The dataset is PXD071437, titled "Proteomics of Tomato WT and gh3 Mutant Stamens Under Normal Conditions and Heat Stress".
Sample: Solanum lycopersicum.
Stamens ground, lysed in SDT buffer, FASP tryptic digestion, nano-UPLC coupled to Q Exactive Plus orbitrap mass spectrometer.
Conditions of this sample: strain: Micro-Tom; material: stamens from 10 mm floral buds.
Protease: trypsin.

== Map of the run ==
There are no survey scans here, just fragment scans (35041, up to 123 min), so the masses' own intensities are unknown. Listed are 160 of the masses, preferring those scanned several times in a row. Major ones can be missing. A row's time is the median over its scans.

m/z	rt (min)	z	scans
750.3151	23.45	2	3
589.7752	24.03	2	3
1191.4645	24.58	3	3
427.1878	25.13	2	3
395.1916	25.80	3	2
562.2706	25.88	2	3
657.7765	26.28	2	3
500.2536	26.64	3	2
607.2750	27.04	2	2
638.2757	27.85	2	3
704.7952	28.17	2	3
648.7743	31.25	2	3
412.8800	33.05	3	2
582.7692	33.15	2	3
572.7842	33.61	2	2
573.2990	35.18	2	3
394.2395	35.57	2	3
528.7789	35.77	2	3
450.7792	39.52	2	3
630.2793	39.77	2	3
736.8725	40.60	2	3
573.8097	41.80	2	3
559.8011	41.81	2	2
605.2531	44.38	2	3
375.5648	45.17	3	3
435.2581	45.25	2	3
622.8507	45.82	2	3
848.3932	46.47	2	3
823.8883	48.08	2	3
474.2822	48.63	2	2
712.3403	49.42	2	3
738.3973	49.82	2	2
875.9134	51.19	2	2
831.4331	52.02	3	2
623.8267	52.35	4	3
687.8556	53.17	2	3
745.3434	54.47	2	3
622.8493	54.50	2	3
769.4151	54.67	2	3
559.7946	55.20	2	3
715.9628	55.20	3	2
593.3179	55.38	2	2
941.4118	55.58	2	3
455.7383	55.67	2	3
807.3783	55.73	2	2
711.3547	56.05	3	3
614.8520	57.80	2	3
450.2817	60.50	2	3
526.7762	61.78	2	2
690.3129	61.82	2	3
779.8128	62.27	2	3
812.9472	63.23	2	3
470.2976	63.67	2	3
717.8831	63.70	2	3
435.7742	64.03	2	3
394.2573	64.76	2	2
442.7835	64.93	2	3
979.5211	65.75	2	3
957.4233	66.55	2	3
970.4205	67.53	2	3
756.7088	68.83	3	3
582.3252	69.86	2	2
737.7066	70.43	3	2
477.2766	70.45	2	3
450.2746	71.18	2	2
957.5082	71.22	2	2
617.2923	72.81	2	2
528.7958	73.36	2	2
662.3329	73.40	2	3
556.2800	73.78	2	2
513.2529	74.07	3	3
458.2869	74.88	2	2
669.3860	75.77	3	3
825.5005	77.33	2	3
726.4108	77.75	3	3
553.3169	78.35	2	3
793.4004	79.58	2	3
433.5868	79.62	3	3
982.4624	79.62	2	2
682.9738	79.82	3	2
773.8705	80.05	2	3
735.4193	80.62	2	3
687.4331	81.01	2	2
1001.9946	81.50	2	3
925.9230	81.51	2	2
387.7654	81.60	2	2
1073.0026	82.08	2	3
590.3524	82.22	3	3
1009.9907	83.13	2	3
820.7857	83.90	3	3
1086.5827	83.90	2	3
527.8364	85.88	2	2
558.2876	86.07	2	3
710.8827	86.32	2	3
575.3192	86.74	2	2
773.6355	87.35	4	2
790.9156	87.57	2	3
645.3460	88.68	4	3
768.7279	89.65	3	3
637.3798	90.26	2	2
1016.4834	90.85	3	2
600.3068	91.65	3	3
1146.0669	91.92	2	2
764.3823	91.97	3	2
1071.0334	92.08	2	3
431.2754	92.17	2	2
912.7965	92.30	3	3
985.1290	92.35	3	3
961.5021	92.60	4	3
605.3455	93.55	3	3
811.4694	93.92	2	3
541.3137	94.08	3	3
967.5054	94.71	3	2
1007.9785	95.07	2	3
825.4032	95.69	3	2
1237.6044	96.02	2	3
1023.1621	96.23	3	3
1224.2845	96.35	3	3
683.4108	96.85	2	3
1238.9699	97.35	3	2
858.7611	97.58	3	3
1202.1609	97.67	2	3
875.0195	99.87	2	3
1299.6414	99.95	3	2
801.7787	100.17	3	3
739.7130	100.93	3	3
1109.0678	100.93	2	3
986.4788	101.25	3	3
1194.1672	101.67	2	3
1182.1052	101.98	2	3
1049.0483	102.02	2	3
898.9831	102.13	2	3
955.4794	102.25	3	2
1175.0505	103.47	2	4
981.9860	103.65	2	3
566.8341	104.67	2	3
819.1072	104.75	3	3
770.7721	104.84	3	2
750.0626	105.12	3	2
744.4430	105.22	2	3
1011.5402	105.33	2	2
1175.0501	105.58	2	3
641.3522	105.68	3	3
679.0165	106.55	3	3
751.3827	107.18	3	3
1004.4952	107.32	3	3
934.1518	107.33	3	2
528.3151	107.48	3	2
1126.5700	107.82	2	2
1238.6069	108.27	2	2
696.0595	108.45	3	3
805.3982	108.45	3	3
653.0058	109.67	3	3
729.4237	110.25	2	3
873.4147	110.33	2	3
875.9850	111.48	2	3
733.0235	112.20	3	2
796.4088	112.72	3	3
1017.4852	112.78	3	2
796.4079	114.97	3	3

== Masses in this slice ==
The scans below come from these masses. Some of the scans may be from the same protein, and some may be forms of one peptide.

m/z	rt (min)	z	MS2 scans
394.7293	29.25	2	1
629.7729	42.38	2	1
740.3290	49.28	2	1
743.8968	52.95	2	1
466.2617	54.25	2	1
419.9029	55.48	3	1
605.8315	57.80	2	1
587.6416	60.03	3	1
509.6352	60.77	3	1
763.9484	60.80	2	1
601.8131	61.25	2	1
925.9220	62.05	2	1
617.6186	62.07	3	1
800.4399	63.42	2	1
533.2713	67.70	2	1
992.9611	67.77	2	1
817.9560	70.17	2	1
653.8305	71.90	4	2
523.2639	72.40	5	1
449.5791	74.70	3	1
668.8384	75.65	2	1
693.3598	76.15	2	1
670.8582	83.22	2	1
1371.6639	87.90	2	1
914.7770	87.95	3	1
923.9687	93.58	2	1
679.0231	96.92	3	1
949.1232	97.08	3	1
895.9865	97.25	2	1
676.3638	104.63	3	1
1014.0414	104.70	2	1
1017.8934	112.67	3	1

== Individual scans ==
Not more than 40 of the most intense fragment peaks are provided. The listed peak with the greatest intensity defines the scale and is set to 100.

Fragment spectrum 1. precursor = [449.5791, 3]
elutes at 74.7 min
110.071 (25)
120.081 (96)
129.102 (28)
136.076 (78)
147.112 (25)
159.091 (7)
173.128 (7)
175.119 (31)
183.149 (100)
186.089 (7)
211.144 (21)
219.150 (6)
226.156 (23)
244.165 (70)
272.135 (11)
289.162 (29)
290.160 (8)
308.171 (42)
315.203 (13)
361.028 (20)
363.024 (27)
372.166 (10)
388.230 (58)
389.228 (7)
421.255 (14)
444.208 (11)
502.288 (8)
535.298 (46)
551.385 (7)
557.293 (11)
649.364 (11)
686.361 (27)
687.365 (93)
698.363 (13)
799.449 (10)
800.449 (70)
Rank 1: GLHLVEYFVNR
Assignment confidence: 99%
Protein: Hop-interacting protein THI141 (LOC101055538, G8Z288)
Peak annotations: {"110.071": "Imm-H", "120.081": "Imm-F", "136.076": "Imm-Y", "175.119": "y1+", "272.135": "y2-NH3+", "289.162": "y2+", "290.160": "b3-H2O+", "308.171": "b3+", "388.230": "y3+", "421.255": "b4+", "535.298": "y4+", "649.364": "b6+", "698.363": "y5+"}

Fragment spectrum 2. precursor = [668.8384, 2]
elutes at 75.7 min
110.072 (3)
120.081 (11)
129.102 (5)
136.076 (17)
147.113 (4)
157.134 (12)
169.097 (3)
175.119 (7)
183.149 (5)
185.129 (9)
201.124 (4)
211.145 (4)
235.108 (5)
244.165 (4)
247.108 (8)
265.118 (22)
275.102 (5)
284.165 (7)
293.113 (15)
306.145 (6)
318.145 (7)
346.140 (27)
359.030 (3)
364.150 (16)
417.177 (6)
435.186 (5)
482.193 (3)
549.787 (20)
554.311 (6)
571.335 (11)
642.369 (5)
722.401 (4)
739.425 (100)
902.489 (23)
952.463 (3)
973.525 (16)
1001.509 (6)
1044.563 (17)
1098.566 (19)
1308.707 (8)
Rank 1: EYAAYPAPWLR
Assignment confidence: 99%
Protein: Glycine cleavage system P protein (LOC101260070, A0A3Q7HQA3)
Peak annotations: {"136.076": "Imm-Y", "169.097": "internal PA", "175.119": "y1+", "235.108": "internal YA", "265.118": "a2+", "275.102": "b2-H2O+", "293.113": "b2+", "306.145": "internal YAA", "346.140": "b3-H2O+", "364.150": "b3+", "417.177": "b4-H2O+", "435.186": "b4+", "554.311": "y4-NH3+", "571.335": "y4+", "642.369": "y5+", "722.401": "y6-NH3+", "739.425": "y6+", "902.489": "y7+", "973.525": "y8+", "1044.563": "y9+"}

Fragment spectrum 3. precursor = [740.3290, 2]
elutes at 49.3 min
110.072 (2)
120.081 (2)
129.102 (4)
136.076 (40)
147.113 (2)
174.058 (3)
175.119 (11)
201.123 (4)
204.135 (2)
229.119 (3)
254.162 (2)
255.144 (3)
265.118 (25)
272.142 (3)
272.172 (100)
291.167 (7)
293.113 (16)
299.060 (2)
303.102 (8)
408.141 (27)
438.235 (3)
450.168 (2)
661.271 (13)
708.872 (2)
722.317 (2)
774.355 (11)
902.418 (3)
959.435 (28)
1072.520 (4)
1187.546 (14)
Rank 1: YEDLGQLC[+57.0215]NDPR
Assignment confidence: 99%
Protein: Long-chain-fatty-acid--CoA ligase (A0A3Q7EN83)
Peak annotations: {"136.076": "Imm-Y", "175.119": "y1+", "201.123": "internal DL-CO", "229.119": "internal DL", "254.162": "y2-H2O+", "255.144": "y2-NH3+", "265.118": "a2+", "272.172": "y2+", "293.113": "b2+", "408.141": "b3+", "661.271": "y5+", "774.355": "y6+", "902.418": "y7+", "959.435": "y8+", "1072.520": "y9+", "1187.546": "y10+"}

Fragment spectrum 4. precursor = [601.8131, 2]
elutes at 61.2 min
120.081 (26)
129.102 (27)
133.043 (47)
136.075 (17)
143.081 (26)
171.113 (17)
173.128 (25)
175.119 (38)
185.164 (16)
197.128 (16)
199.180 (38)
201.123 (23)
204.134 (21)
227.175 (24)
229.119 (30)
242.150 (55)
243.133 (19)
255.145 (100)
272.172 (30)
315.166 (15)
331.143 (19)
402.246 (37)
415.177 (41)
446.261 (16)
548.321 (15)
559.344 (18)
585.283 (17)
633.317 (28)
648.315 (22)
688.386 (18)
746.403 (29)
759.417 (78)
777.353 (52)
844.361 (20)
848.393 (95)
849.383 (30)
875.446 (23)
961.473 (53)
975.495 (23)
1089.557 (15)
Rank 1: AAVLAEMDAVGR
Assignment confidence: 99%
Protein: Long-chain-fatty-acid--CoA ligase (A0A3Q7EN83)
Peak annotations: {"143.081": "b2+", "175.119": "y1+", "242.150": "b3+", "402.246": "y4+", "648.315": "y6+", "777.353": "y7+", "848.393": "y8+", "961.473": "y9+"}
Likely interfering peptide: M[+15.9949]SHISTGGGASLELLEGK, charge 3, m/z 601.64; its peaks: y2+ 204.134, y4+ 446.261, y5+ 559.344, y6+ 688.386, b9+ 844.361

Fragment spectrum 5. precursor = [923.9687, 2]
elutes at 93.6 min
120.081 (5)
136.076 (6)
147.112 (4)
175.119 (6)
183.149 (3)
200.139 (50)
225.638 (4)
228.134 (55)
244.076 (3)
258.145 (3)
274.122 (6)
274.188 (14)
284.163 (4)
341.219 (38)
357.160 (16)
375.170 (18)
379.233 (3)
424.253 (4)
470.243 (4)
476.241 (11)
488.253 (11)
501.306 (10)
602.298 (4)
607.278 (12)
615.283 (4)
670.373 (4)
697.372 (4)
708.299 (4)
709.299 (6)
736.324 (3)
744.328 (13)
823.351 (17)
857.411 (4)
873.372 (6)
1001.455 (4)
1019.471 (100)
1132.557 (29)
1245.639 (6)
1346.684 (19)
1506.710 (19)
Rank 1: NLIC[+57.0215]TLLPVSEMAEEK
Assignment confidence: 99%
Protein: Glycine cleavage system P protein (LOC101260070, A0A3Q7HQA3)
Peak annotations: {"147.112": "y1+", "200.139": "a2+", "228.134": "b2+", "258.145": "y2-H2O+", "274.122": "internal IC[+57.0215]", "284.163": "internal PVS", "341.219": "b3+", "357.160": "internal IC[+57.0215]T-H2O", "375.170": "internal IC[+57.0215]T", "488.253": "internal LIC[+57.0215]T", "602.298": "b5+", "607.278": "y5+", "615.283": "internal PVSEMA", "697.372": "b6-H2O+", "736.324": "y6+", "823.351": "y7+", "1001.455": "y9-H2O+", "1019.471": "y9+", "1132.557": "y10+", "1245.639": "y11+", "1346.684": "y12+", "1506.710": "y13+"}

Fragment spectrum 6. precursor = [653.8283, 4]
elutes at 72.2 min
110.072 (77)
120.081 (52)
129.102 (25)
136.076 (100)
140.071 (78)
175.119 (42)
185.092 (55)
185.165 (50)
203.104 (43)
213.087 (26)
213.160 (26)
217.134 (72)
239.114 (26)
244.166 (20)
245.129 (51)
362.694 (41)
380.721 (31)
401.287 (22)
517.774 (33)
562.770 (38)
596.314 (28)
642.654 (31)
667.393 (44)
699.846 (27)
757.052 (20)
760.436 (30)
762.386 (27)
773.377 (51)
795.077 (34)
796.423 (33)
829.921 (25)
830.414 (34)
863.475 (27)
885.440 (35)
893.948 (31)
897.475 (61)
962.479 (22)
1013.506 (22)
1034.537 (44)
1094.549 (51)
Rank 1: ETPFLTHQIFNSYHTEHELLR
Assignment confidence: 99%
Protein: Glycine cleavage system P protein (LOC101260070, A0A3Q7HQA3)
Peak annotations: {"110.072": "Imm-H", "120.081": "Imm-F", "136.076": "Imm-Y", "175.119": "y1+", "203.104": "a2+", "213.087": "b2-H2O+", "217.134": "internal PF-CO", "239.114": "internal TH", "245.129": "internal PF", "401.287": "y3+", "517.774": "y8++", "667.393": "y5+", "699.846": "y11++", "762.386": "y18+++", "773.377": "y12++", "796.423": "y6+", "829.921": "y13++", "885.440": "y14-NH3++", "893.948": "y14++", "897.475": "y7+", "962.479": "y15++", "1034.537": "y8+"}

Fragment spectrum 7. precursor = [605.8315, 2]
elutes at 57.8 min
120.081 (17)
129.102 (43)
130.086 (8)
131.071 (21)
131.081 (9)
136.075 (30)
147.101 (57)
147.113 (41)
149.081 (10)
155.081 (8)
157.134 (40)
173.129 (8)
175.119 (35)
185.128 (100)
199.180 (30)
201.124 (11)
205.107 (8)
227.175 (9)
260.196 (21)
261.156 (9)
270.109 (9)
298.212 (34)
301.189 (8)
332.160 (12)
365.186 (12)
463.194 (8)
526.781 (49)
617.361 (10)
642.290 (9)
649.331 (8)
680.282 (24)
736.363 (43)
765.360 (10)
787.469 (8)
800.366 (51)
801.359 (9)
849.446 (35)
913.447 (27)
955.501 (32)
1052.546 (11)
Rank 1: IAILSANYM[+15.9949]AK
Assignment confidence: 99%
Protein: Glycine cleavage system P protein (LOC101260070, A0A3Q7HQA3)
Peak annotations: {"129.102": "y1-H2O+", "130.086": "y1-NH3+", "136.075": "Imm-Y", "147.113": "y1+", "157.134": "a2+", "185.128": "b2+", "201.124": "y2-NH3+", "298.212": "b3+", "301.189": "y3-CH4SO+", "365.186": "y3+", "642.290": "y5+", "649.331": "y6-CH4SO+", "736.363": "y7-CH4SO+", "800.366": "y7+", "849.446": "y8-CH4SO+", "913.447": "y8+"}

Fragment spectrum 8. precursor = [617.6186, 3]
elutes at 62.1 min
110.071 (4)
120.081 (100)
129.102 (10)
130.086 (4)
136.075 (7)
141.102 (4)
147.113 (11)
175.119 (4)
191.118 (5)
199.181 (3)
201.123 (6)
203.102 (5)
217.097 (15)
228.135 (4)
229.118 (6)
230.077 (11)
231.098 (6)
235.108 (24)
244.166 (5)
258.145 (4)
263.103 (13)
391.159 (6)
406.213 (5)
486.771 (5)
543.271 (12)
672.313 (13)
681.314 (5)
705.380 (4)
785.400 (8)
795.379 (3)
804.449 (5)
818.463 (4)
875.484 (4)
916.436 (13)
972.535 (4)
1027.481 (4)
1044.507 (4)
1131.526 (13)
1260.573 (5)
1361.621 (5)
Rank 1: FDGGLTESQMIEHMQK
Assignment confidence: 99%
Protein: Glycine cleavage system P protein (LOC101260070, A0A3Q7HQA3)
Peak annotations: {"110.071": "Imm-H", "120.081": "Imm-F", "129.102": "y1-H2O+", "130.086": "y1-NH3+", "147.113": "y1+", "203.102": "internal TE-CO", "228.135": "internal GGL", "230.077": "internal DGG", "231.098": "internal TE", "235.108": "a2+", "258.145": "y2-NH3+", "263.103": "b2+", "406.213": "y3+", "543.271": "y4+", "672.313": "y5+", "681.314": "y11++", "785.400": "y6+", "916.436": "y7+", "1027.481": "y8-NH3+", "1044.507": "y8+", "1131.526": "y9+", "1260.573": "y10+", "1361.621": "y11+"}

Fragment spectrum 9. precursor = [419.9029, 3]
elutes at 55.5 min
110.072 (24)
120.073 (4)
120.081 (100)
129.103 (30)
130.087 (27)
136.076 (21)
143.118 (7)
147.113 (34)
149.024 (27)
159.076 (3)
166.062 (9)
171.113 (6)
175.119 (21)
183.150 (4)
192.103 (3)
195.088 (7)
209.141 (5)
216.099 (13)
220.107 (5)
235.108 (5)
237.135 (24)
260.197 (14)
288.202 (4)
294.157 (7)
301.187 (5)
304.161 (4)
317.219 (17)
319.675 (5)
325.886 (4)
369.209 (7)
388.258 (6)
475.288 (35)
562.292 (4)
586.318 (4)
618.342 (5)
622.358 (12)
Rank 1: VHGLAGTFSAGLK
Assignment confidence: 99%
Protein: Glycine cleavage system P protein (LOC101260070, A0A3Q7HQA3)
Peak annotations: {"110.072": "Imm-H", "120.081": "Imm-F", "129.103": "y1-H2O+", "130.087": "y1-NH3+", "143.118": "internal GL-CO", "147.113": "y1+", "159.076": "internal GT", "171.113": "internal GL", "195.088": "internal HG", "209.141": "a2+", "216.099": "internal SAG", "235.108": "internal FS", "237.135": "b2+", "260.197": "y2+", "294.157": "b3+", "317.219": "y3+", "388.258": "y4+", "475.288": "y5+", "618.342": "b7-H2O+", "622.358": "y6+"}

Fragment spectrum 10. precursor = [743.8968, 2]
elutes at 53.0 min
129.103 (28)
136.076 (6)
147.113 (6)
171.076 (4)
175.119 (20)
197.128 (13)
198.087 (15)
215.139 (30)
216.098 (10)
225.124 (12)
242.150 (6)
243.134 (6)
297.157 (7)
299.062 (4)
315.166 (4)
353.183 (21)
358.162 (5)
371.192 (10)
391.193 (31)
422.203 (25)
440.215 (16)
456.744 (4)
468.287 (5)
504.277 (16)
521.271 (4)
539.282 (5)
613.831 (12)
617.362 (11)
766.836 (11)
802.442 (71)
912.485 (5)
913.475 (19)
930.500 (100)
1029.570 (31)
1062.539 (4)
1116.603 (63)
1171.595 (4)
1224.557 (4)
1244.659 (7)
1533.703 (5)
Rank 1: ELQSVQGQLISER
Assignment confidence: 99%
Protein: Acyl-CoA-binding domain-containing protein (LOC101260594, A0A3Q7IR77)
Peak annotations: {"175.119": "y1+", "198.087": "internal QS-H2O", "215.139": "a2+", "216.098": "internal QS", "225.124": "b2-H2O+", "242.150": "internal LQ", "243.134": "b2+", "297.157": "internal QSV-H2O", "315.166": "internal QSV", "353.183": "b3-H2O+", "371.192": "b3+", "391.193": "y3+", "440.215": "b4-H2O+", "456.744": "y8-H2O++", "504.277": "y4+", "539.282": "b5-H2O+", "613.831": "y11-H2O++", "617.362": "y5+", "802.442": "y7+", "912.485": "y8-H2O+", "913.475": "y8-NH3+", "930.500": "y8+", "1029.570": "y9+", "1116.603": "y10+", "1244.659": "y11+"}

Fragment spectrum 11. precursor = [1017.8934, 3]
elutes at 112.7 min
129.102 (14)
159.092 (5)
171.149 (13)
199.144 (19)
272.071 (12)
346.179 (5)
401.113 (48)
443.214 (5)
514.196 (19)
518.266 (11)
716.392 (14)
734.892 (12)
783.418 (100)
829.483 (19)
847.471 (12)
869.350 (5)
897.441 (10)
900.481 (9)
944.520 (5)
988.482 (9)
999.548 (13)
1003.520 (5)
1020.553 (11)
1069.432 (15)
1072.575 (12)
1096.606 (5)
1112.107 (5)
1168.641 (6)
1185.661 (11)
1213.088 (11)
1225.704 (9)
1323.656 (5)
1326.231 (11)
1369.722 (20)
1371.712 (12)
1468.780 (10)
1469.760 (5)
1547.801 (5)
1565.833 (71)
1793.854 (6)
Rank 1: VVMASDLLALTMLKPPGELGADIVVGSAQR
Assignment confidence: 90%
Protein: Glycine cleavage system P protein (LOC101260070, A0A3Q7HQA3)
Peak annotations: {"171.149": "a2+", "199.144": "b2+", "346.179": "internal LTM", "518.266": "y5+", "734.892": "y15++", "783.418": "y16++", "829.483": "y8+", "847.471": "y17++", "900.481": "b9+", "944.520": "y9+", "1072.575": "y11+", "1096.606": "b11-H2O+", "1112.107": "b22++", "1168.641": "b23++", "1185.661": "y12+", "1326.231": "y26++", "1371.712": "y14+", "1468.780": "y15+", "1547.801": "y16-H2O+", "1565.833": "y16+"}

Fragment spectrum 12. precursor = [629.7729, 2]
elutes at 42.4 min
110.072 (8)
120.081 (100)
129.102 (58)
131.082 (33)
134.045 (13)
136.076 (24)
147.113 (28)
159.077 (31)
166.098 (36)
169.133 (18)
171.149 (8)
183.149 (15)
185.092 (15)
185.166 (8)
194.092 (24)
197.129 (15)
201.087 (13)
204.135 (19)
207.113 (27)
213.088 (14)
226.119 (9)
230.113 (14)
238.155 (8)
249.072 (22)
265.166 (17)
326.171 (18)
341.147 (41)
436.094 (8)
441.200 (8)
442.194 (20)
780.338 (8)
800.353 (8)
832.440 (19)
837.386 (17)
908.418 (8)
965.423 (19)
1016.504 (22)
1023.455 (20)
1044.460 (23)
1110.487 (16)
Rank 1: SAAETPQDPIDD
Assignment confidence: 90%
Protein: Hop-interacting protein THI141 (LOC101055538, G8Z288)
Peak annotations: {"131.082": "a2+", "134.045": "y1+", "159.077": "b2+", "230.113": "b3+", "249.072": "y2+", "326.171": "internal DPI", "341.147": "b4-H2O+", "441.200": "y4-H2O+", "442.194": "b5-H2O+", "800.353": "b8+"}

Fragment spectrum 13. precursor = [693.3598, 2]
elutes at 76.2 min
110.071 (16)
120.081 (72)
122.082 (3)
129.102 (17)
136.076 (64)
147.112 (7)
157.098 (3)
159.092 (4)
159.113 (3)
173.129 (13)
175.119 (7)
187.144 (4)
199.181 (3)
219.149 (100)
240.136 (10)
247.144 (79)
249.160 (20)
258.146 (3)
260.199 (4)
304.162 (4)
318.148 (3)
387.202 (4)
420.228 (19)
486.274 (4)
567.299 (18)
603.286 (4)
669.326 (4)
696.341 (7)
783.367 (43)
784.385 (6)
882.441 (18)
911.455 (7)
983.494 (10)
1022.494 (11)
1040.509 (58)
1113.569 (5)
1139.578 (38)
Rank 1: VFVGTVSEFC[+57.0215]LK
Assignment confidence: 99%
Protein: Hop-interacting protein THI141 (LOC101055538, G8Z288)
Peak annotations: {"120.081": "Imm-F", "129.102": "y1-H2O+", "147.112": "y1+", "157.098": "internal VG", "219.149": "a2+", "240.136": "internal VGT-H2O", "247.144": "b2+", "258.146": "internal VGT", "260.199": "y2+", "420.228": "y3+", "486.274": "b5-H2O+", "567.299": "y4+", "696.341": "y5+", "783.367": "y6+", "882.441": "y7+", "983.494": "y8+", "1022.494": "y9-H2O+", "1040.509": "y9+", "1139.578": "y10+"}

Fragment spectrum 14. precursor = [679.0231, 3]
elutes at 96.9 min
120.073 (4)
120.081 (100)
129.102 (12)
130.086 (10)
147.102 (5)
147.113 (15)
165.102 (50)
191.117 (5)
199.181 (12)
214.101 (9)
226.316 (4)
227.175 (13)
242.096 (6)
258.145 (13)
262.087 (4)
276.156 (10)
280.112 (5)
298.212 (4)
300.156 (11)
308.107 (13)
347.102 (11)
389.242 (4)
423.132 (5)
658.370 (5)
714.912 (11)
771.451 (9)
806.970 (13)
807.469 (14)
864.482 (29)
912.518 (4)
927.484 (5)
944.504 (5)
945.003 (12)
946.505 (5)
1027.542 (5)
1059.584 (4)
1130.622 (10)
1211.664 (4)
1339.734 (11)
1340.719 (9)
Rank 1: FC[+57.0215]DALISIREEIAQIEK
Assignment confidence: 99%
Protein: Glycine cleavage system P protein (LOC101260070, A0A3Q7HQA3)
Peak annotations: {"120.081": "Imm-F", "129.102": "y1-H2O+", "130.086": "y1-NH3+", "147.113": "y1+", "258.145": "y2-H2O+", "276.156": "y2+", "280.112": "a2+", "300.156": "internal DAL", "308.107": "b2+", "347.102": "internal C[+57.0215]DA", "389.242": "y3+", "423.132": "b3+", "658.370": "y11++", "714.912": "y12++", "771.451": "y13++", "806.970": "y14++", "807.469": "y14++ 13C", "864.482": "y15++", "944.504": "y16++", "1211.664": "y10-NH3+"}
Likely interfering peptide: LIALDMGALIAGAK, charge 2, m/z 678.90; its peaks: b2+ 227.175, b3+ 298.212, y10+ 946.505, y11+ 1059.584, y12+ 1130.622

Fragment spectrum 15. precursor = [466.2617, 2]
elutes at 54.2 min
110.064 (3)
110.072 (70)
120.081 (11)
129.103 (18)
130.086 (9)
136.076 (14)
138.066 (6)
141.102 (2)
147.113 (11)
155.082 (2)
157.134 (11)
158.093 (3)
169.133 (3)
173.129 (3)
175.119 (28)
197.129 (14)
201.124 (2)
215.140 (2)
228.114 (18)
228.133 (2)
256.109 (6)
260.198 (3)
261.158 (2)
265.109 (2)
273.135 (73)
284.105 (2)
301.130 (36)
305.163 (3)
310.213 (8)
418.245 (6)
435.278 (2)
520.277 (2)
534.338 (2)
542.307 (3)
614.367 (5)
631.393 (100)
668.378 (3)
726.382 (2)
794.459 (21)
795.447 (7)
Rank 1: HYPVLFR
Assignment confidence: 99%
Protein: Glycine cleavage system P protein (LOC101260070, A0A3Q7HQA3)
Peak annotations: {"110.072": "Imm-H", "120.081": "Imm-F", "136.076": "Imm-Y", "158.093": "y1-NH3+", "169.133": "internal PV-CO", "175.119": "y1+", "197.129": "internal PV", "261.158": "internal LF", "273.135": "a2+", "301.130": "b2+", "305.163": "y2-NH3+", "310.213": "internal PVL", "418.245": "y3-NH3+", "435.278": "y3+", "534.338": "y4+", "614.367": "y5-NH3+", "631.393": "y5+", "794.459": "y6+"}

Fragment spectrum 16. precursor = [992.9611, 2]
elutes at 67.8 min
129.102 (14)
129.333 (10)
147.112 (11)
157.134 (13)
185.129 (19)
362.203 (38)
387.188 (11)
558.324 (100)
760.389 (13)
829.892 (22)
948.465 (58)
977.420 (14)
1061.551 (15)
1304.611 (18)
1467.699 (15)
Rank 1: AISDMYNELSTSDPVSQK
Assignment confidence: 99%
Protein: Long-chain-fatty-acid--CoA ligase (A0A3Q7EN83)
Peak annotations: {"129.102": "y1-H2O+", "147.112": "y1+", "157.134": "a2+", "185.129": "b2+", "362.203": "y3+", "387.188": "b4+", "558.324": "y5+", "760.389": "y7+", "948.465": "y9+", "1061.551": "y10+", "1467.699": "y13+"}

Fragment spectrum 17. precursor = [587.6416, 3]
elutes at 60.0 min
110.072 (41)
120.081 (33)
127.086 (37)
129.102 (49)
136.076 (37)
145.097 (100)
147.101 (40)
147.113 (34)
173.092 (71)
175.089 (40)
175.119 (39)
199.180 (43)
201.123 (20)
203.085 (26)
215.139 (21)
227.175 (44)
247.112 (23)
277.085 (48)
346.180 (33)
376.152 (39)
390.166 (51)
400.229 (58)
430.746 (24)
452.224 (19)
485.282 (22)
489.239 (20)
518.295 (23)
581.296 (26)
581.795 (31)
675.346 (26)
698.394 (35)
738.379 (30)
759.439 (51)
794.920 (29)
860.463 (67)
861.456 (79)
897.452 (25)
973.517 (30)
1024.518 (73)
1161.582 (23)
Rank 1: TAIGSGLHYYGLQPGAR
Assignment confidence: 99%
Protein: Long-chain-fatty-acid--CoA ligase (A0A3Q7EN83)
Peak annotations: {"110.072": "Imm-H", "136.076": "Imm-Y", "145.097": "a2+", "173.092": "b2+", "175.119": "y1+", "400.229": "y4+", "581.296": "y10++", "581.795": "y10++ 13C", "698.394": "y7+", "738.379": "y14++", "794.920": "y15++", "861.456": "y8+", "1024.518": "y9+", "1161.582": "y10+"}

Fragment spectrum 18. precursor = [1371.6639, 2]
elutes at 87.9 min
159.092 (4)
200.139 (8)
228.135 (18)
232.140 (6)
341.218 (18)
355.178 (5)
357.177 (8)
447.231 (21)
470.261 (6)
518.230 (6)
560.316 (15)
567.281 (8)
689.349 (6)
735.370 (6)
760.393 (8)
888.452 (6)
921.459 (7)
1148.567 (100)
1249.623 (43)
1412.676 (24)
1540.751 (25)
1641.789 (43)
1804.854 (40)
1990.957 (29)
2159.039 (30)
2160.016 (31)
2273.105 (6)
Rank 1: NLLENPAWYTQYTPYQAEISQGR
Assignment confidence: 99%
Protein: Glycine cleavage system P protein (LOC101260070, A0A3Q7HQA3)
Peak annotations: {"159.092": "Imm-W", "200.139": "a2+", "228.135": "b2+", "232.140": "y2+", "341.218": "b3+", "355.178": "internal PAW", "357.177": "internal LEN", "447.231": "y4+", "470.261": "b4+", "560.316": "y5+", "567.281": "b5-NH3+", "689.349": "y6+", "735.370": "b7-NH3+", "760.393": "y7+", "888.452": "y8+", "921.459": "b8-NH3+", "1148.567": "y10+", "1249.623": "y11+", "1412.676": "y12+", "1540.751": "y13+", "1641.789": "y14+", "1804.854": "y15+", "1990.957": "y16+", "2159.039": "y18+", "2273.105": "y19+"}

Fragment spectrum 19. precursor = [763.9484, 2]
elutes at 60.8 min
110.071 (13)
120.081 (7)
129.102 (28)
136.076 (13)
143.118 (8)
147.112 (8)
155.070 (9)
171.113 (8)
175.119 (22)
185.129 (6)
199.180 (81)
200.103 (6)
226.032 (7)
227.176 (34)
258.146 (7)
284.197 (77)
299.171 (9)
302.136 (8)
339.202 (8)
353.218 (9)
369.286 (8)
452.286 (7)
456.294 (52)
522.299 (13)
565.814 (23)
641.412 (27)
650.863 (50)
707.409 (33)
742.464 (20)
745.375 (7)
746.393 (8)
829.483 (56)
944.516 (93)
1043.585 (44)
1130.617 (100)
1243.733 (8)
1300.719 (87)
Rank 1: IIGLSVDSTGKPALR
Assignment confidence: 99%
Protein: Glycine cleavage system P protein (LOC101260070, A0A3Q7HQA3)
Peak annotations: {"143.118": "internal IG-CO", "171.113": "internal IG", "175.119": "y1+", "185.129": "internal AL", "199.180": "a2+", "227.176": "b2+", "258.146": "internal GLS", "284.197": "b3+", "302.136": "internal SVD", "456.294": "y4+", "522.299": "y10++", "565.814": "y11++", "641.412": "y6+", "650.863": "y13++", "707.409": "y14++", "742.464": "y7+", "829.483": "y8+", "944.516": "y9+", "1043.585": "y10+", "1130.617": "y11+", "1300.719": "y13+"}

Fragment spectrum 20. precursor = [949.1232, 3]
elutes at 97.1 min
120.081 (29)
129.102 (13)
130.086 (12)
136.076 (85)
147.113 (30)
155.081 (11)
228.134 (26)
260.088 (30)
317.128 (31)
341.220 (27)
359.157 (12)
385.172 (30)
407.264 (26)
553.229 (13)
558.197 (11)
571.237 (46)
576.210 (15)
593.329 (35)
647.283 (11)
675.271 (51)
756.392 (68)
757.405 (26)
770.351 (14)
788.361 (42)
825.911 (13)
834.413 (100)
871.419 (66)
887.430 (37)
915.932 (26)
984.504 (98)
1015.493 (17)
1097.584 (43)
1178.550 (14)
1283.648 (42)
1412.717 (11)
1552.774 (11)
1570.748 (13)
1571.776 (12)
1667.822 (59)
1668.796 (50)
Rank 1: SGDVC[+57.0215]GVLVQYPGTEGEILDYGEFIK
Assignment confidence: 99%
Protein: Glycine cleavage system P protein (LOC101260070, A0A3Q7HQA3)
Peak annotations: {"120.081": "Imm-F", "129.102": "y1-H2O+", "130.086": "y1-NH3+", "136.076": "Imm-Y", "147.113": "y1+", "155.081": "internal PG", "228.134": "internal VQ", "260.088": "b3+", "317.128": "internal VC[+57.0215]G", "341.220": "internal LVQ", "359.157": "b4+", "385.172": "internal PGTE", "407.264": "y3+", "558.197": "b6-H2O+", "571.237": "internal PGTEGE", "576.210": "b6+", "593.329": "y5+", "647.283": "a7+", "675.271": "b7+", "756.392": "y6+", "770.351": "b8-H2O+", "788.361": "b8+", "834.413": "y15++", "871.419": "y7+", "887.430": "b9+", "984.504": "y8+", "1015.493": "b10+", "1097.584": "y9+", "1178.550": "b11+", "1283.648": "y11+", "1570.748": "y14+", "1667.822": "y15+"}

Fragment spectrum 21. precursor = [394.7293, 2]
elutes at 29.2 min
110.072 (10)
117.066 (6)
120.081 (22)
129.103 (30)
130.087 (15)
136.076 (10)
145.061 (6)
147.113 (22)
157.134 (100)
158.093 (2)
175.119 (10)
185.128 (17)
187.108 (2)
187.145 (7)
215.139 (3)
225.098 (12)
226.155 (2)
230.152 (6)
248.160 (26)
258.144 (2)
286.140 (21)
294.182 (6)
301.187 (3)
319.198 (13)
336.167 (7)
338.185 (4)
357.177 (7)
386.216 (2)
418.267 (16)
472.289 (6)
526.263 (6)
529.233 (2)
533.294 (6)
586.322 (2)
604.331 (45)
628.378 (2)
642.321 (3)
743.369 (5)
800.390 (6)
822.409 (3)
Rank 1: AIADVATK
Assignment confidence: 99%
Protein: Glycine cleavage system P protein (LOC101260070, A0A3Q7HQA3)
Peak annotations: {"129.103": "y1-H2O+", "130.087": "y1-NH3+", "147.113": "y1+", "157.134": "a2+", "185.128": "b2+", "230.152": "y2-H2O+", "248.160": "y2+", "258.144": "y5-H2O++", "286.140": "internal ADV", "301.187": "y3-H2O+", "319.198": "y3+", "357.177": "internal ADVA", "386.216": "precursor-NH3++", "418.267": "y4+", "533.294": "y5+", "586.322": "y6-H2O+", "604.331": "y6+"}

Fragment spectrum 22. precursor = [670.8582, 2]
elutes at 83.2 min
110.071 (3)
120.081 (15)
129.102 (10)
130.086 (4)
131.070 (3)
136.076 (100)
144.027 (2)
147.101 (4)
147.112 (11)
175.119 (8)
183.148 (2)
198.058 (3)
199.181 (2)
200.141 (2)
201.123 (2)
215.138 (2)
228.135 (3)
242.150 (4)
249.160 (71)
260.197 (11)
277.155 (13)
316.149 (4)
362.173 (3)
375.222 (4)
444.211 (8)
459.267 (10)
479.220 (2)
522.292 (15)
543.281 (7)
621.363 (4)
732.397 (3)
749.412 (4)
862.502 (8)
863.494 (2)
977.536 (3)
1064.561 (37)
Rank 1: YLSDIQVFDLK
Assignment confidence: 99%
Protein: Acyl-CoA-binding domain-containing protein (LOC101260594, A0A3Q7IR77)
Peak annotations: {"120.081": "Imm-F", "129.102": "y1-H2O+", "130.086": "y1-NH3+", "136.076": "Imm-Y", "147.112": "y1+", "200.141": "internal QV-CO", "201.123": "internal LS", "228.135": "internal QV", "242.150": "internal IQ", "249.160": "a2+", "260.197": "y2+", "277.155": "b2+", "316.149": "internal LSD", "362.173": "internal VFD", "375.222": "y3+", "444.211": "internal SDIQ", "479.220": "b4+", "522.292": "y4+", "621.363": "y5+", "732.397": "y6-NH3+", "749.412": "y6+", "862.502": "y7+", "977.536": "y8+", "1064.561": "y9+"}

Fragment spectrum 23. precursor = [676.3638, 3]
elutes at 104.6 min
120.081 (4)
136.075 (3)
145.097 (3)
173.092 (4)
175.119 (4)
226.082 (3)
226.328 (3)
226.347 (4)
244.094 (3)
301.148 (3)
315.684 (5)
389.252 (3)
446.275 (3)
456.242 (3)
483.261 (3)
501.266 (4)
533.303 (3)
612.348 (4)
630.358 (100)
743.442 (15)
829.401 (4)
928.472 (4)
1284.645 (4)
Rank 1: TAQSIAQEVENLIPSGLTR
Assignment confidence: 99%
Protein: Glycine cleavage system P protein (LOC101260070, A0A3Q7HQA3)
Peak annotations: {"145.097": "a2+", "173.092": "b2+", "175.119": "y1+", "226.082": "internal EN-H2O", "244.094": "internal EN", "301.148": "b3+", "315.684": "y6++", "389.252": "y3+", "446.275": "y4+", "483.261": "b5-H2O+", "501.266": "b5+", "533.303": "y5+", "612.348": "y6-H2O+", "630.358": "y6+", "743.442": "y7+", "829.401": "b8+", "928.472": "b9+", "1284.645": "b12+"}

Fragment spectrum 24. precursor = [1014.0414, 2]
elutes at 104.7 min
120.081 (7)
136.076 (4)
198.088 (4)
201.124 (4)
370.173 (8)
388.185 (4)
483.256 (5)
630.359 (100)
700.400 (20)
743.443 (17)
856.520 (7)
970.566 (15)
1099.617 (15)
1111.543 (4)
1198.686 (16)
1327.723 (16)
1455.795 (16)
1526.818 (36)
Rank 1: TAQSIAQEVENLIPSGLTR
Assignment confidence: 99%
Protein: Glycine cleavage system P protein (LOC101260070, A0A3Q7HQA3)
Peak annotations: {"201.124": "internal SI", "370.173": "b4-H2O+", "388.185": "b4+", "483.256": "b5-H2O+", "630.359": "y6+", "743.443": "y7+", "856.520": "y8+", "970.566": "y9+", "1099.617": "y10+", "1198.686": "y11+", "1327.723": "y12+", "1455.795": "y13+", "1526.818": "y14+"}

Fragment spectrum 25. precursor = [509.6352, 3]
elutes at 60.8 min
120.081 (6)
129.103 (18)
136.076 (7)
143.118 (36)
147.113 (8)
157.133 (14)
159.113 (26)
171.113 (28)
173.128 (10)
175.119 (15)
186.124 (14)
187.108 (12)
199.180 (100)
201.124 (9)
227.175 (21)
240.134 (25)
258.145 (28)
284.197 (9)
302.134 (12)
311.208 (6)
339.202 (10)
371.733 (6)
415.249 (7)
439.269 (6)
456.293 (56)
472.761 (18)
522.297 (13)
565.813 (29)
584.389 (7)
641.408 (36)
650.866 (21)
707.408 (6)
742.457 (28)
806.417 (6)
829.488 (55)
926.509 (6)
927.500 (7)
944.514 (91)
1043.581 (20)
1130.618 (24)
The same neutral mass as scan 19, at another charge and at about the same time. The peaks in common include scan 19's y8+, y9+, y10+, y10++, y11+, y11++, y13++ and y14++.
Rank 1: IIGLSVDSTGKPALR
Assignment confidence: 99%
Protein: Glycine cleavage system P protein (LOC101260070, A0A3Q7HQA3)
Peak annotations: {"143.118": "internal IG-CO", "159.113": "internal SV-CO", "171.113": "internal IG", "173.128": "internal LS-CO", "175.119": "y1+", "186.124": "internal GK", "187.108": "internal SV", "199.180": "a2+", "201.124": "internal LS", "227.175": "b2+", "240.134": "internal GLS-H2O", "258.145": "internal GLS", "284.197": "b3+", "302.134": "internal SVD", "371.733": "y7++", "415.249": "y8++", "439.269": "y4-NH3+", "456.293": "y4+", "472.761": "y9++", "522.297": "y10++", "565.813": "y11++", "584.389": "y5+", "641.408": "y6+", "650.866": "y13++", "707.408": "y14++", "742.457": "y7+", "829.488": "y8+", "926.509": "y9-H2O+", "944.514": "y9+", "1043.581": "y10+", "1130.618": "y11+"}

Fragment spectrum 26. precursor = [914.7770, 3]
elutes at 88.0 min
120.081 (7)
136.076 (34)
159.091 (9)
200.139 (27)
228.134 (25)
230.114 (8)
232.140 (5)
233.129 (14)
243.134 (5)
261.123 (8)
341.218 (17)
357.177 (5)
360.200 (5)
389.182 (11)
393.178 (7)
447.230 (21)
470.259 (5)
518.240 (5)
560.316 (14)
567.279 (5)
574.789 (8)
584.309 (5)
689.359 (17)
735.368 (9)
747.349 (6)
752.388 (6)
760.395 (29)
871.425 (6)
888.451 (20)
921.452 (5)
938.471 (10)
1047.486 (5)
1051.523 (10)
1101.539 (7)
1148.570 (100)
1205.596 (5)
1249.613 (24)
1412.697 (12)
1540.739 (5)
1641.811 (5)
Same neutral mass as scan 18, at another charge and at about the same time. Recurring here: scan 18's y5+, y6+, y7+, y8+, y10+, y11+, y12+ and y13+.
Rank 1: NLLENPAWYTQYTPYQAEISQGR
Assignment confidence: 99%
Protein: Glycine cleavage system P protein (LOC101260070, A0A3Q7HQA3)
Peak annotations: {"136.076": "Imm-Y", "159.091": "Imm-W", "200.139": "a2+", "228.134": "b2+", "230.114": "internal TQ", "232.140": "y2+", "233.129": "internal PY-CO", "243.134": "internal LE", "261.123": "internal PY", "341.218": "b3+", "357.177": "internal LEN", "360.200": "y3+", "389.182": "internal PYQ", "393.178": "internal YTQ", "447.230": "y4+", "470.259": "b4+", "518.240": "internal PAWY", "560.316": "y5+", "567.279": "b5-NH3+", "574.789": "y10++", "584.309": "b5+", "689.359": "y6+", "735.368": "b7-NH3+", "747.349": "internal PAWYTQ", "752.388": "b7+", "760.395": "y7+", "871.425": "y8-NH3+", "888.451": "y8+", "921.452": "b8-NH3+", "938.471": "b8+", "1051.523": "y9+", "1101.539": "b9+", "1148.570": "y10+", "1249.613": "y11+", "1412.697": "y12+", "1540.739": "y13+"}

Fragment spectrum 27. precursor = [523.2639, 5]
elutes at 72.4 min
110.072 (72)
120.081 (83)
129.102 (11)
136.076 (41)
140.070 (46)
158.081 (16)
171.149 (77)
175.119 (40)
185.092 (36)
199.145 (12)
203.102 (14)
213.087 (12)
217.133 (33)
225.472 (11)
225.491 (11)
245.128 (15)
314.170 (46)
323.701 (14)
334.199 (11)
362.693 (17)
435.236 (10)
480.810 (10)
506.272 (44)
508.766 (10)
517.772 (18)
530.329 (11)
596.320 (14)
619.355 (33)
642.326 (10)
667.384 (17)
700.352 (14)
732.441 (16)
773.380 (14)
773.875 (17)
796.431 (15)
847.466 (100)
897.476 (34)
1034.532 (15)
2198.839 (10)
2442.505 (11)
Same neutral mass as scan 6, at another charge and at about the same time. Shared peaks include that scan's y1+, y5+, y6+, y7+, y8+, y8++ and y12++.
Rank 1: ETPFLTHQIFNSYHTEHELLR
Assignment confidence: 90%
Protein: Glycine cleavage system P protein (LOC101260070, A0A3Q7HQA3)
Peak annotations: {"110.072": "Imm-H", "120.081": "Imm-F", "136.076": "Imm-Y", "175.119": "y1+", "203.102": "a2+", "213.087": "b2-H2O+", "334.199": "y5++", "508.766": "y8-H2O++", "517.772": "y8++", "530.329": "y4+", "596.320": "internal PFLTH", "667.384": "y5+", "773.380": "y12++", "773.875": "y12++ 13C", "796.431": "y6+", "897.476": "y7+", "1034.532": "y8+"}
Likely interfering peptide: VVDLLAPYR, charge 2, m/z 523.31; its peaks: b2+ 199.145, b3+ 314.170, y3+ 435.236, y4+ 506.272, y5+ 619.355, y6+ 732.441, y7+ 847.466

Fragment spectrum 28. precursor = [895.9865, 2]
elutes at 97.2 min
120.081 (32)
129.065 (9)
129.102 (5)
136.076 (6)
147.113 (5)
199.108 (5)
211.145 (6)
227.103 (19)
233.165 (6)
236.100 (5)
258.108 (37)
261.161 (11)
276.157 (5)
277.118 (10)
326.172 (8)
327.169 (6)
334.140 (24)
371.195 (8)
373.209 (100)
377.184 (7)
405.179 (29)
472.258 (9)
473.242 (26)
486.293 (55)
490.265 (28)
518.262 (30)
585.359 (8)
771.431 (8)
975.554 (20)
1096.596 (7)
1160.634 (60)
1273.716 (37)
Rank 1: AGEFLLGQGFSVVLPEK
Assignment confidence: 99%
Protein: Long-chain-fatty-acid--CoA ligase (A0A3Q7EN83)
Peak annotations: {"120.081": "Imm-F", "129.065": "b2+", "129.102": "y1-H2O+", "147.113": "y1+", "199.108": "internal PE-CO", "211.145": "internal LP", "227.103": "internal PE", "233.165": "internal FL-CO", "258.108": "b3+", "261.161": "internal FL", "276.157": "y2+", "277.118": "internal EF", "334.140": "internal GEF", "373.209": "y3+", "377.184": "a4+", "405.179": "b4+", "486.293": "y4+", "490.265": "a5+", "518.262": "b5+", "585.359": "y5+", "975.554": "y9+", "1160.634": "y11+", "1273.716": "y12+"}

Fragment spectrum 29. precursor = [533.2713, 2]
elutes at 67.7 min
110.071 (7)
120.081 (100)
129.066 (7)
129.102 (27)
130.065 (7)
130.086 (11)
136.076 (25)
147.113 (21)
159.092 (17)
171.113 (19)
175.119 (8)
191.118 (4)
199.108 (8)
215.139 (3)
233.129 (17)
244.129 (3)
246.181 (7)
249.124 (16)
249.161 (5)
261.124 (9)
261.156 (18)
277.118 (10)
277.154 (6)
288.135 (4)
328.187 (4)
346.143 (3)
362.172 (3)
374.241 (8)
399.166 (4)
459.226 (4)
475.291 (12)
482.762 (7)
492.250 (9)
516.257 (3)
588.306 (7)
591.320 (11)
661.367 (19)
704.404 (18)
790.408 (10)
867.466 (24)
Rank 1: GAFEWTLNK
Assignment confidence: 99%
Protein: Hop-interacting protein THI141 (LOC101055538, G8Z288)
Peak annotations: {"120.081": "Imm-F", "129.066": "b2+", "129.102": "y1-H2O+", "130.086": "y1-NH3+", "147.113": "y1+", "159.092": "Imm-W", "215.139": "internal TL", "244.129": "y2-NH3+", "249.124": "internal FE-CO", "261.156": "y2+", "277.118": "internal FE", "288.135": "internal WT", "374.241": "y3+", "475.291": "y4+", "661.367": "y5+", "790.408": "y6+"}

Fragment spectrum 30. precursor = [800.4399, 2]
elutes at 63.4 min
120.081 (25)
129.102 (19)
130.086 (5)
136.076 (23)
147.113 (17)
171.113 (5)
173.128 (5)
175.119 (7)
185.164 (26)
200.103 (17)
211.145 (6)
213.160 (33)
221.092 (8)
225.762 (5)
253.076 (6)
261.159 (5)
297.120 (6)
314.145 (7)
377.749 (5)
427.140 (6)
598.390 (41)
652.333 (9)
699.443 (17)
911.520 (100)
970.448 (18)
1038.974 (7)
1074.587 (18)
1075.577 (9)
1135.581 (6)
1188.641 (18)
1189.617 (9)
Rank 1: VLAQNYPDTPGLAIK
Assignment confidence: 99%
Protein: TPM domain-containing protein (LOC101245901, A0A3Q7JGB8)
Peak annotations: {"129.102": "y1-H2O+", "130.086": "y1-NH3+", "136.076": "Imm-Y", "147.113": "y1+", "171.113": "internal GL", "185.164": "a2+", "200.103": "internal AQ", "213.160": "b2+", "314.145": "internal AQN", "598.390": "y6+", "699.443": "y7+", "911.520": "y9+", "1074.587": "y10+", "1188.641": "y11+"}

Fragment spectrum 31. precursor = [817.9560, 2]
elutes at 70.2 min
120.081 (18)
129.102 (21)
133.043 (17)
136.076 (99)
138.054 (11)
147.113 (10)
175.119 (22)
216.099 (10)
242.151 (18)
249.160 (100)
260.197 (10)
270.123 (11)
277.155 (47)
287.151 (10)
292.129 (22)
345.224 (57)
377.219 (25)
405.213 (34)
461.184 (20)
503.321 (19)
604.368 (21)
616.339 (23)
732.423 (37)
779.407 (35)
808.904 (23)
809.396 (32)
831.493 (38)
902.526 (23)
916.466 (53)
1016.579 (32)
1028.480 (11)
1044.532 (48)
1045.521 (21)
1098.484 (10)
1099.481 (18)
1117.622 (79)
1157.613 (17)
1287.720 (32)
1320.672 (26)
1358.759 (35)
Rank 1: IYAGITNAVQTSGVLK
Assignment confidence: 99%
Protein: Long-chain-fatty-acid--CoA ligase (A0A3Q7EN83)
Peak annotations: {"129.102": "y1-H2O+", "136.076": "Imm-Y", "147.113": "y1+", "216.099": "internal TN", "242.151": "internal AGI", "249.160": "a2+", "260.197": "y2+", "277.155": "b2+", "292.129": "internal YAG", "377.219": "a4+", "405.213": "b4+", "503.321": "y5+", "604.368": "y6+", "732.423": "y7+", "831.493": "y8+", "902.526": "y9+", "1016.579": "y10+", "1117.622": "y11+", "1287.720": "y13+", "1358.759": "y14+"}

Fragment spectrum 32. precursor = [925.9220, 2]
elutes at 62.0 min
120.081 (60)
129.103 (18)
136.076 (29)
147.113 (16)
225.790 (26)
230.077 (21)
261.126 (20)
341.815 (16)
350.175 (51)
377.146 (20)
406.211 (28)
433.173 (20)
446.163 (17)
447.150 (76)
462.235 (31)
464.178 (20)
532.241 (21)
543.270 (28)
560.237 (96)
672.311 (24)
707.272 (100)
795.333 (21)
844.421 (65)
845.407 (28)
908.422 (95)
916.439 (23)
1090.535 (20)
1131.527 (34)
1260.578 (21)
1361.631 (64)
The same neutral mass as scan 8, in a different charge state and at about the same time. Shared peaks include scan 8's y1+, y3+, y4+, y5+, y7+, y9+, y10+ and y11+.
Rank 1: FDGGLTESQMIEHMQK
Assignment confidence: 99%
Protein: Glycine cleavage system P protein (LOC101260070, A0A3Q7HQA3)
Peak annotations: {"120.081": "Imm-F", "129.103": "y1-H2O+", "147.113": "y1+", "230.077": "internal DGG", "377.146": "b4+", "406.211": "y3+", "543.270": "y4+", "672.311": "y5+", "916.439": "y7+", "1131.527": "y9+", "1260.578": "y10+", "1361.631": "y11+"}

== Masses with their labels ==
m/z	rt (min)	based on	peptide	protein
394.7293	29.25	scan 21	AIADVATK	Glycine cleavage system P protein (A0A3Q7HQA3)
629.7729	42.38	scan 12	SAAETPQDPIDD	Hop-interacting protein THI141 (G8Z288)
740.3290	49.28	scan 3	YEDLGQLC[+57.0215]NDPR	Long-chain-fatty-acid--CoA ligase (A0A3Q7EN83)
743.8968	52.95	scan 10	ELQSVQGQLISER	Acyl-CoA-binding domain-containing protein (A0A3Q7IR77)
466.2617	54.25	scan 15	HYPVLFR	Glycine cleavage system P protein (A0A3Q7HQA3)
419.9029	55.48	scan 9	VHGLAGTFSAGLK	Glycine cleavage system P protein (A0A3Q7HQA3)
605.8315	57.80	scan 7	IAILSANYM[+15.9949]AK	Glycine cleavage system P protein (A0A3Q7HQA3)
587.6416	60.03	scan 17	TAIGSGLHYYGLQPGAR	Long-chain-fatty-acid--CoA ligase (A0A3Q7EN83)
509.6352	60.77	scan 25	IIGLSVDSTGKPALR	Glycine cleavage system P protein (A0A3Q7HQA3)
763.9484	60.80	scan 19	IIGLSVDSTGKPALR	Glycine cleavage system P protein (A0A3Q7HQA3)
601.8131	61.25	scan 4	AAVLAEMDAVGR	Long-chain-fatty-acid--CoA ligase (A0A3Q7EN83)
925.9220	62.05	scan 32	FDGGLTESQMIEHMQK	Glycine cleavage system P protein (A0A3Q7HQA3)
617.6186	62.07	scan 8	FDGGLTESQMIEHMQK	Glycine cleavage system P protein (A0A3Q7HQA3)
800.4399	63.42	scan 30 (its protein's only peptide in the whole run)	VLAQNYPDTPGLAIK	TPM domain-containing protein (A0A3Q7JGB8) (rests on one peptide)
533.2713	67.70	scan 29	GAFEWTLNK	Hop-interacting protein THI141 (G8Z288)
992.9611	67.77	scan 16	AISDMYNELSTSDPVSQK	Long-chain-fatty-acid--CoA ligase (A0A3Q7EN83)
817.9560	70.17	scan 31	IYAGITNAVQTSGVLK	Long-chain-fatty-acid--CoA ligase (A0A3Q7EN83)
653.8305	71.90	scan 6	ETPFLTHQIFNSYHTEHELLR	Glycine cleavage system P protein (A0A3Q7HQA3)
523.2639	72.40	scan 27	ETPFLTHQIFNSYHTEHELLR	Glycine cleavage system P protein (A0A3Q7HQA3)
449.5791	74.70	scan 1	GLHLVEYFVNR	Hop-interacting protein THI141 (G8Z288)
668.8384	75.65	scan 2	EYAAYPAPWLR	Glycine cleavage system P protein (A0A3Q7HQA3)
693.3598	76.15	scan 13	VFVGTVSEFC[+57.0215]LK	Hop-interacting protein THI141 (G8Z288)
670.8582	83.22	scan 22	YLSDIQVFDLK	Acyl-CoA-binding domain-containing protein (A0A3Q7IR77)
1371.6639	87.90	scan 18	NLLENPAWYTQYTPYQAEISQGR	Glycine cleavage system P protein (A0A3Q7HQA3)
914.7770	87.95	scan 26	NLLENPAWYTQYTPYQAEISQGR	Glycine cleavage system P protein (A0A3Q7HQA3)
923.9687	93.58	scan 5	NLIC[+57.0215]TLLPVSEMAEEK	Glycine cleavage system P protein (A0A3Q7HQA3)
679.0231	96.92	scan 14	FC[+57.0215]DALISIREEIAQIEK	Glycine cleavage system P protein (A0A3Q7HQA3)
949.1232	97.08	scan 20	SGDVC[+57.0215]GVLVQYPGTEGEILDYGEFIK	Glycine cleavage system P protein (A0A3Q7HQA3)
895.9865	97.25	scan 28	AGEFLLGQGFSVVLPEK	Long-chain-fatty-acid--CoA ligase (A0A3Q7EN83)
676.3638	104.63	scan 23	TAQSIAQEVENLIPSGLTR	Glycine cleavage system P protein (A0A3Q7HQA3)
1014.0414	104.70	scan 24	TAQSIAQEVENLIPSGLTR	Glycine cleavage system P protein (A0A3Q7HQA3)
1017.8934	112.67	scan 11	VVMASDLLALTMLKPPGELGADIVVGSAQR	Glycine cleavage system P protein (A0A3Q7HQA3)

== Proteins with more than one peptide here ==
- Scans 1, 12, 13 and 29: 4 peptides of Hop-interacting protein THI141 (LOC101055538, G8Z288). These scans cover residues 29-37, 85-95, 141-152 and 164-175 of its 175 residues.
- Scans 2, 5, 6, 7, 8, 9, 11, 14, 15, 18, 19, 20, 21, 23, 24, 25, 26, 27 and 32: 14 peptides of Glycine cleavage system P protein (LOC101260070, A0A3Q7HQA3). These scans cover residues 123-138, 166-188, 274-299, 308-337, 366-380, 429-441, 466-473, 515-554, 853-863, 868-874, 940-956, 988-998 and 1017-1032 of its 1036 residues.
- Scans 3, 4, 16, 17, 28 and 31: 6 peptides of Long-chain-fatty-acid--CoA ligase (A0A3Q7EN83). These scans cover residues 34-50, 124-140, 357-372, 637-648, 651-662 and 707-724 of its 726 residues.
- Scans 10 and 22: 2 peptides of Acyl-CoA-binding domain-containing protein (LOC101260594, A0A3Q7IR77). These scans cover residues 53-63 and 420-432 of its 492 residues.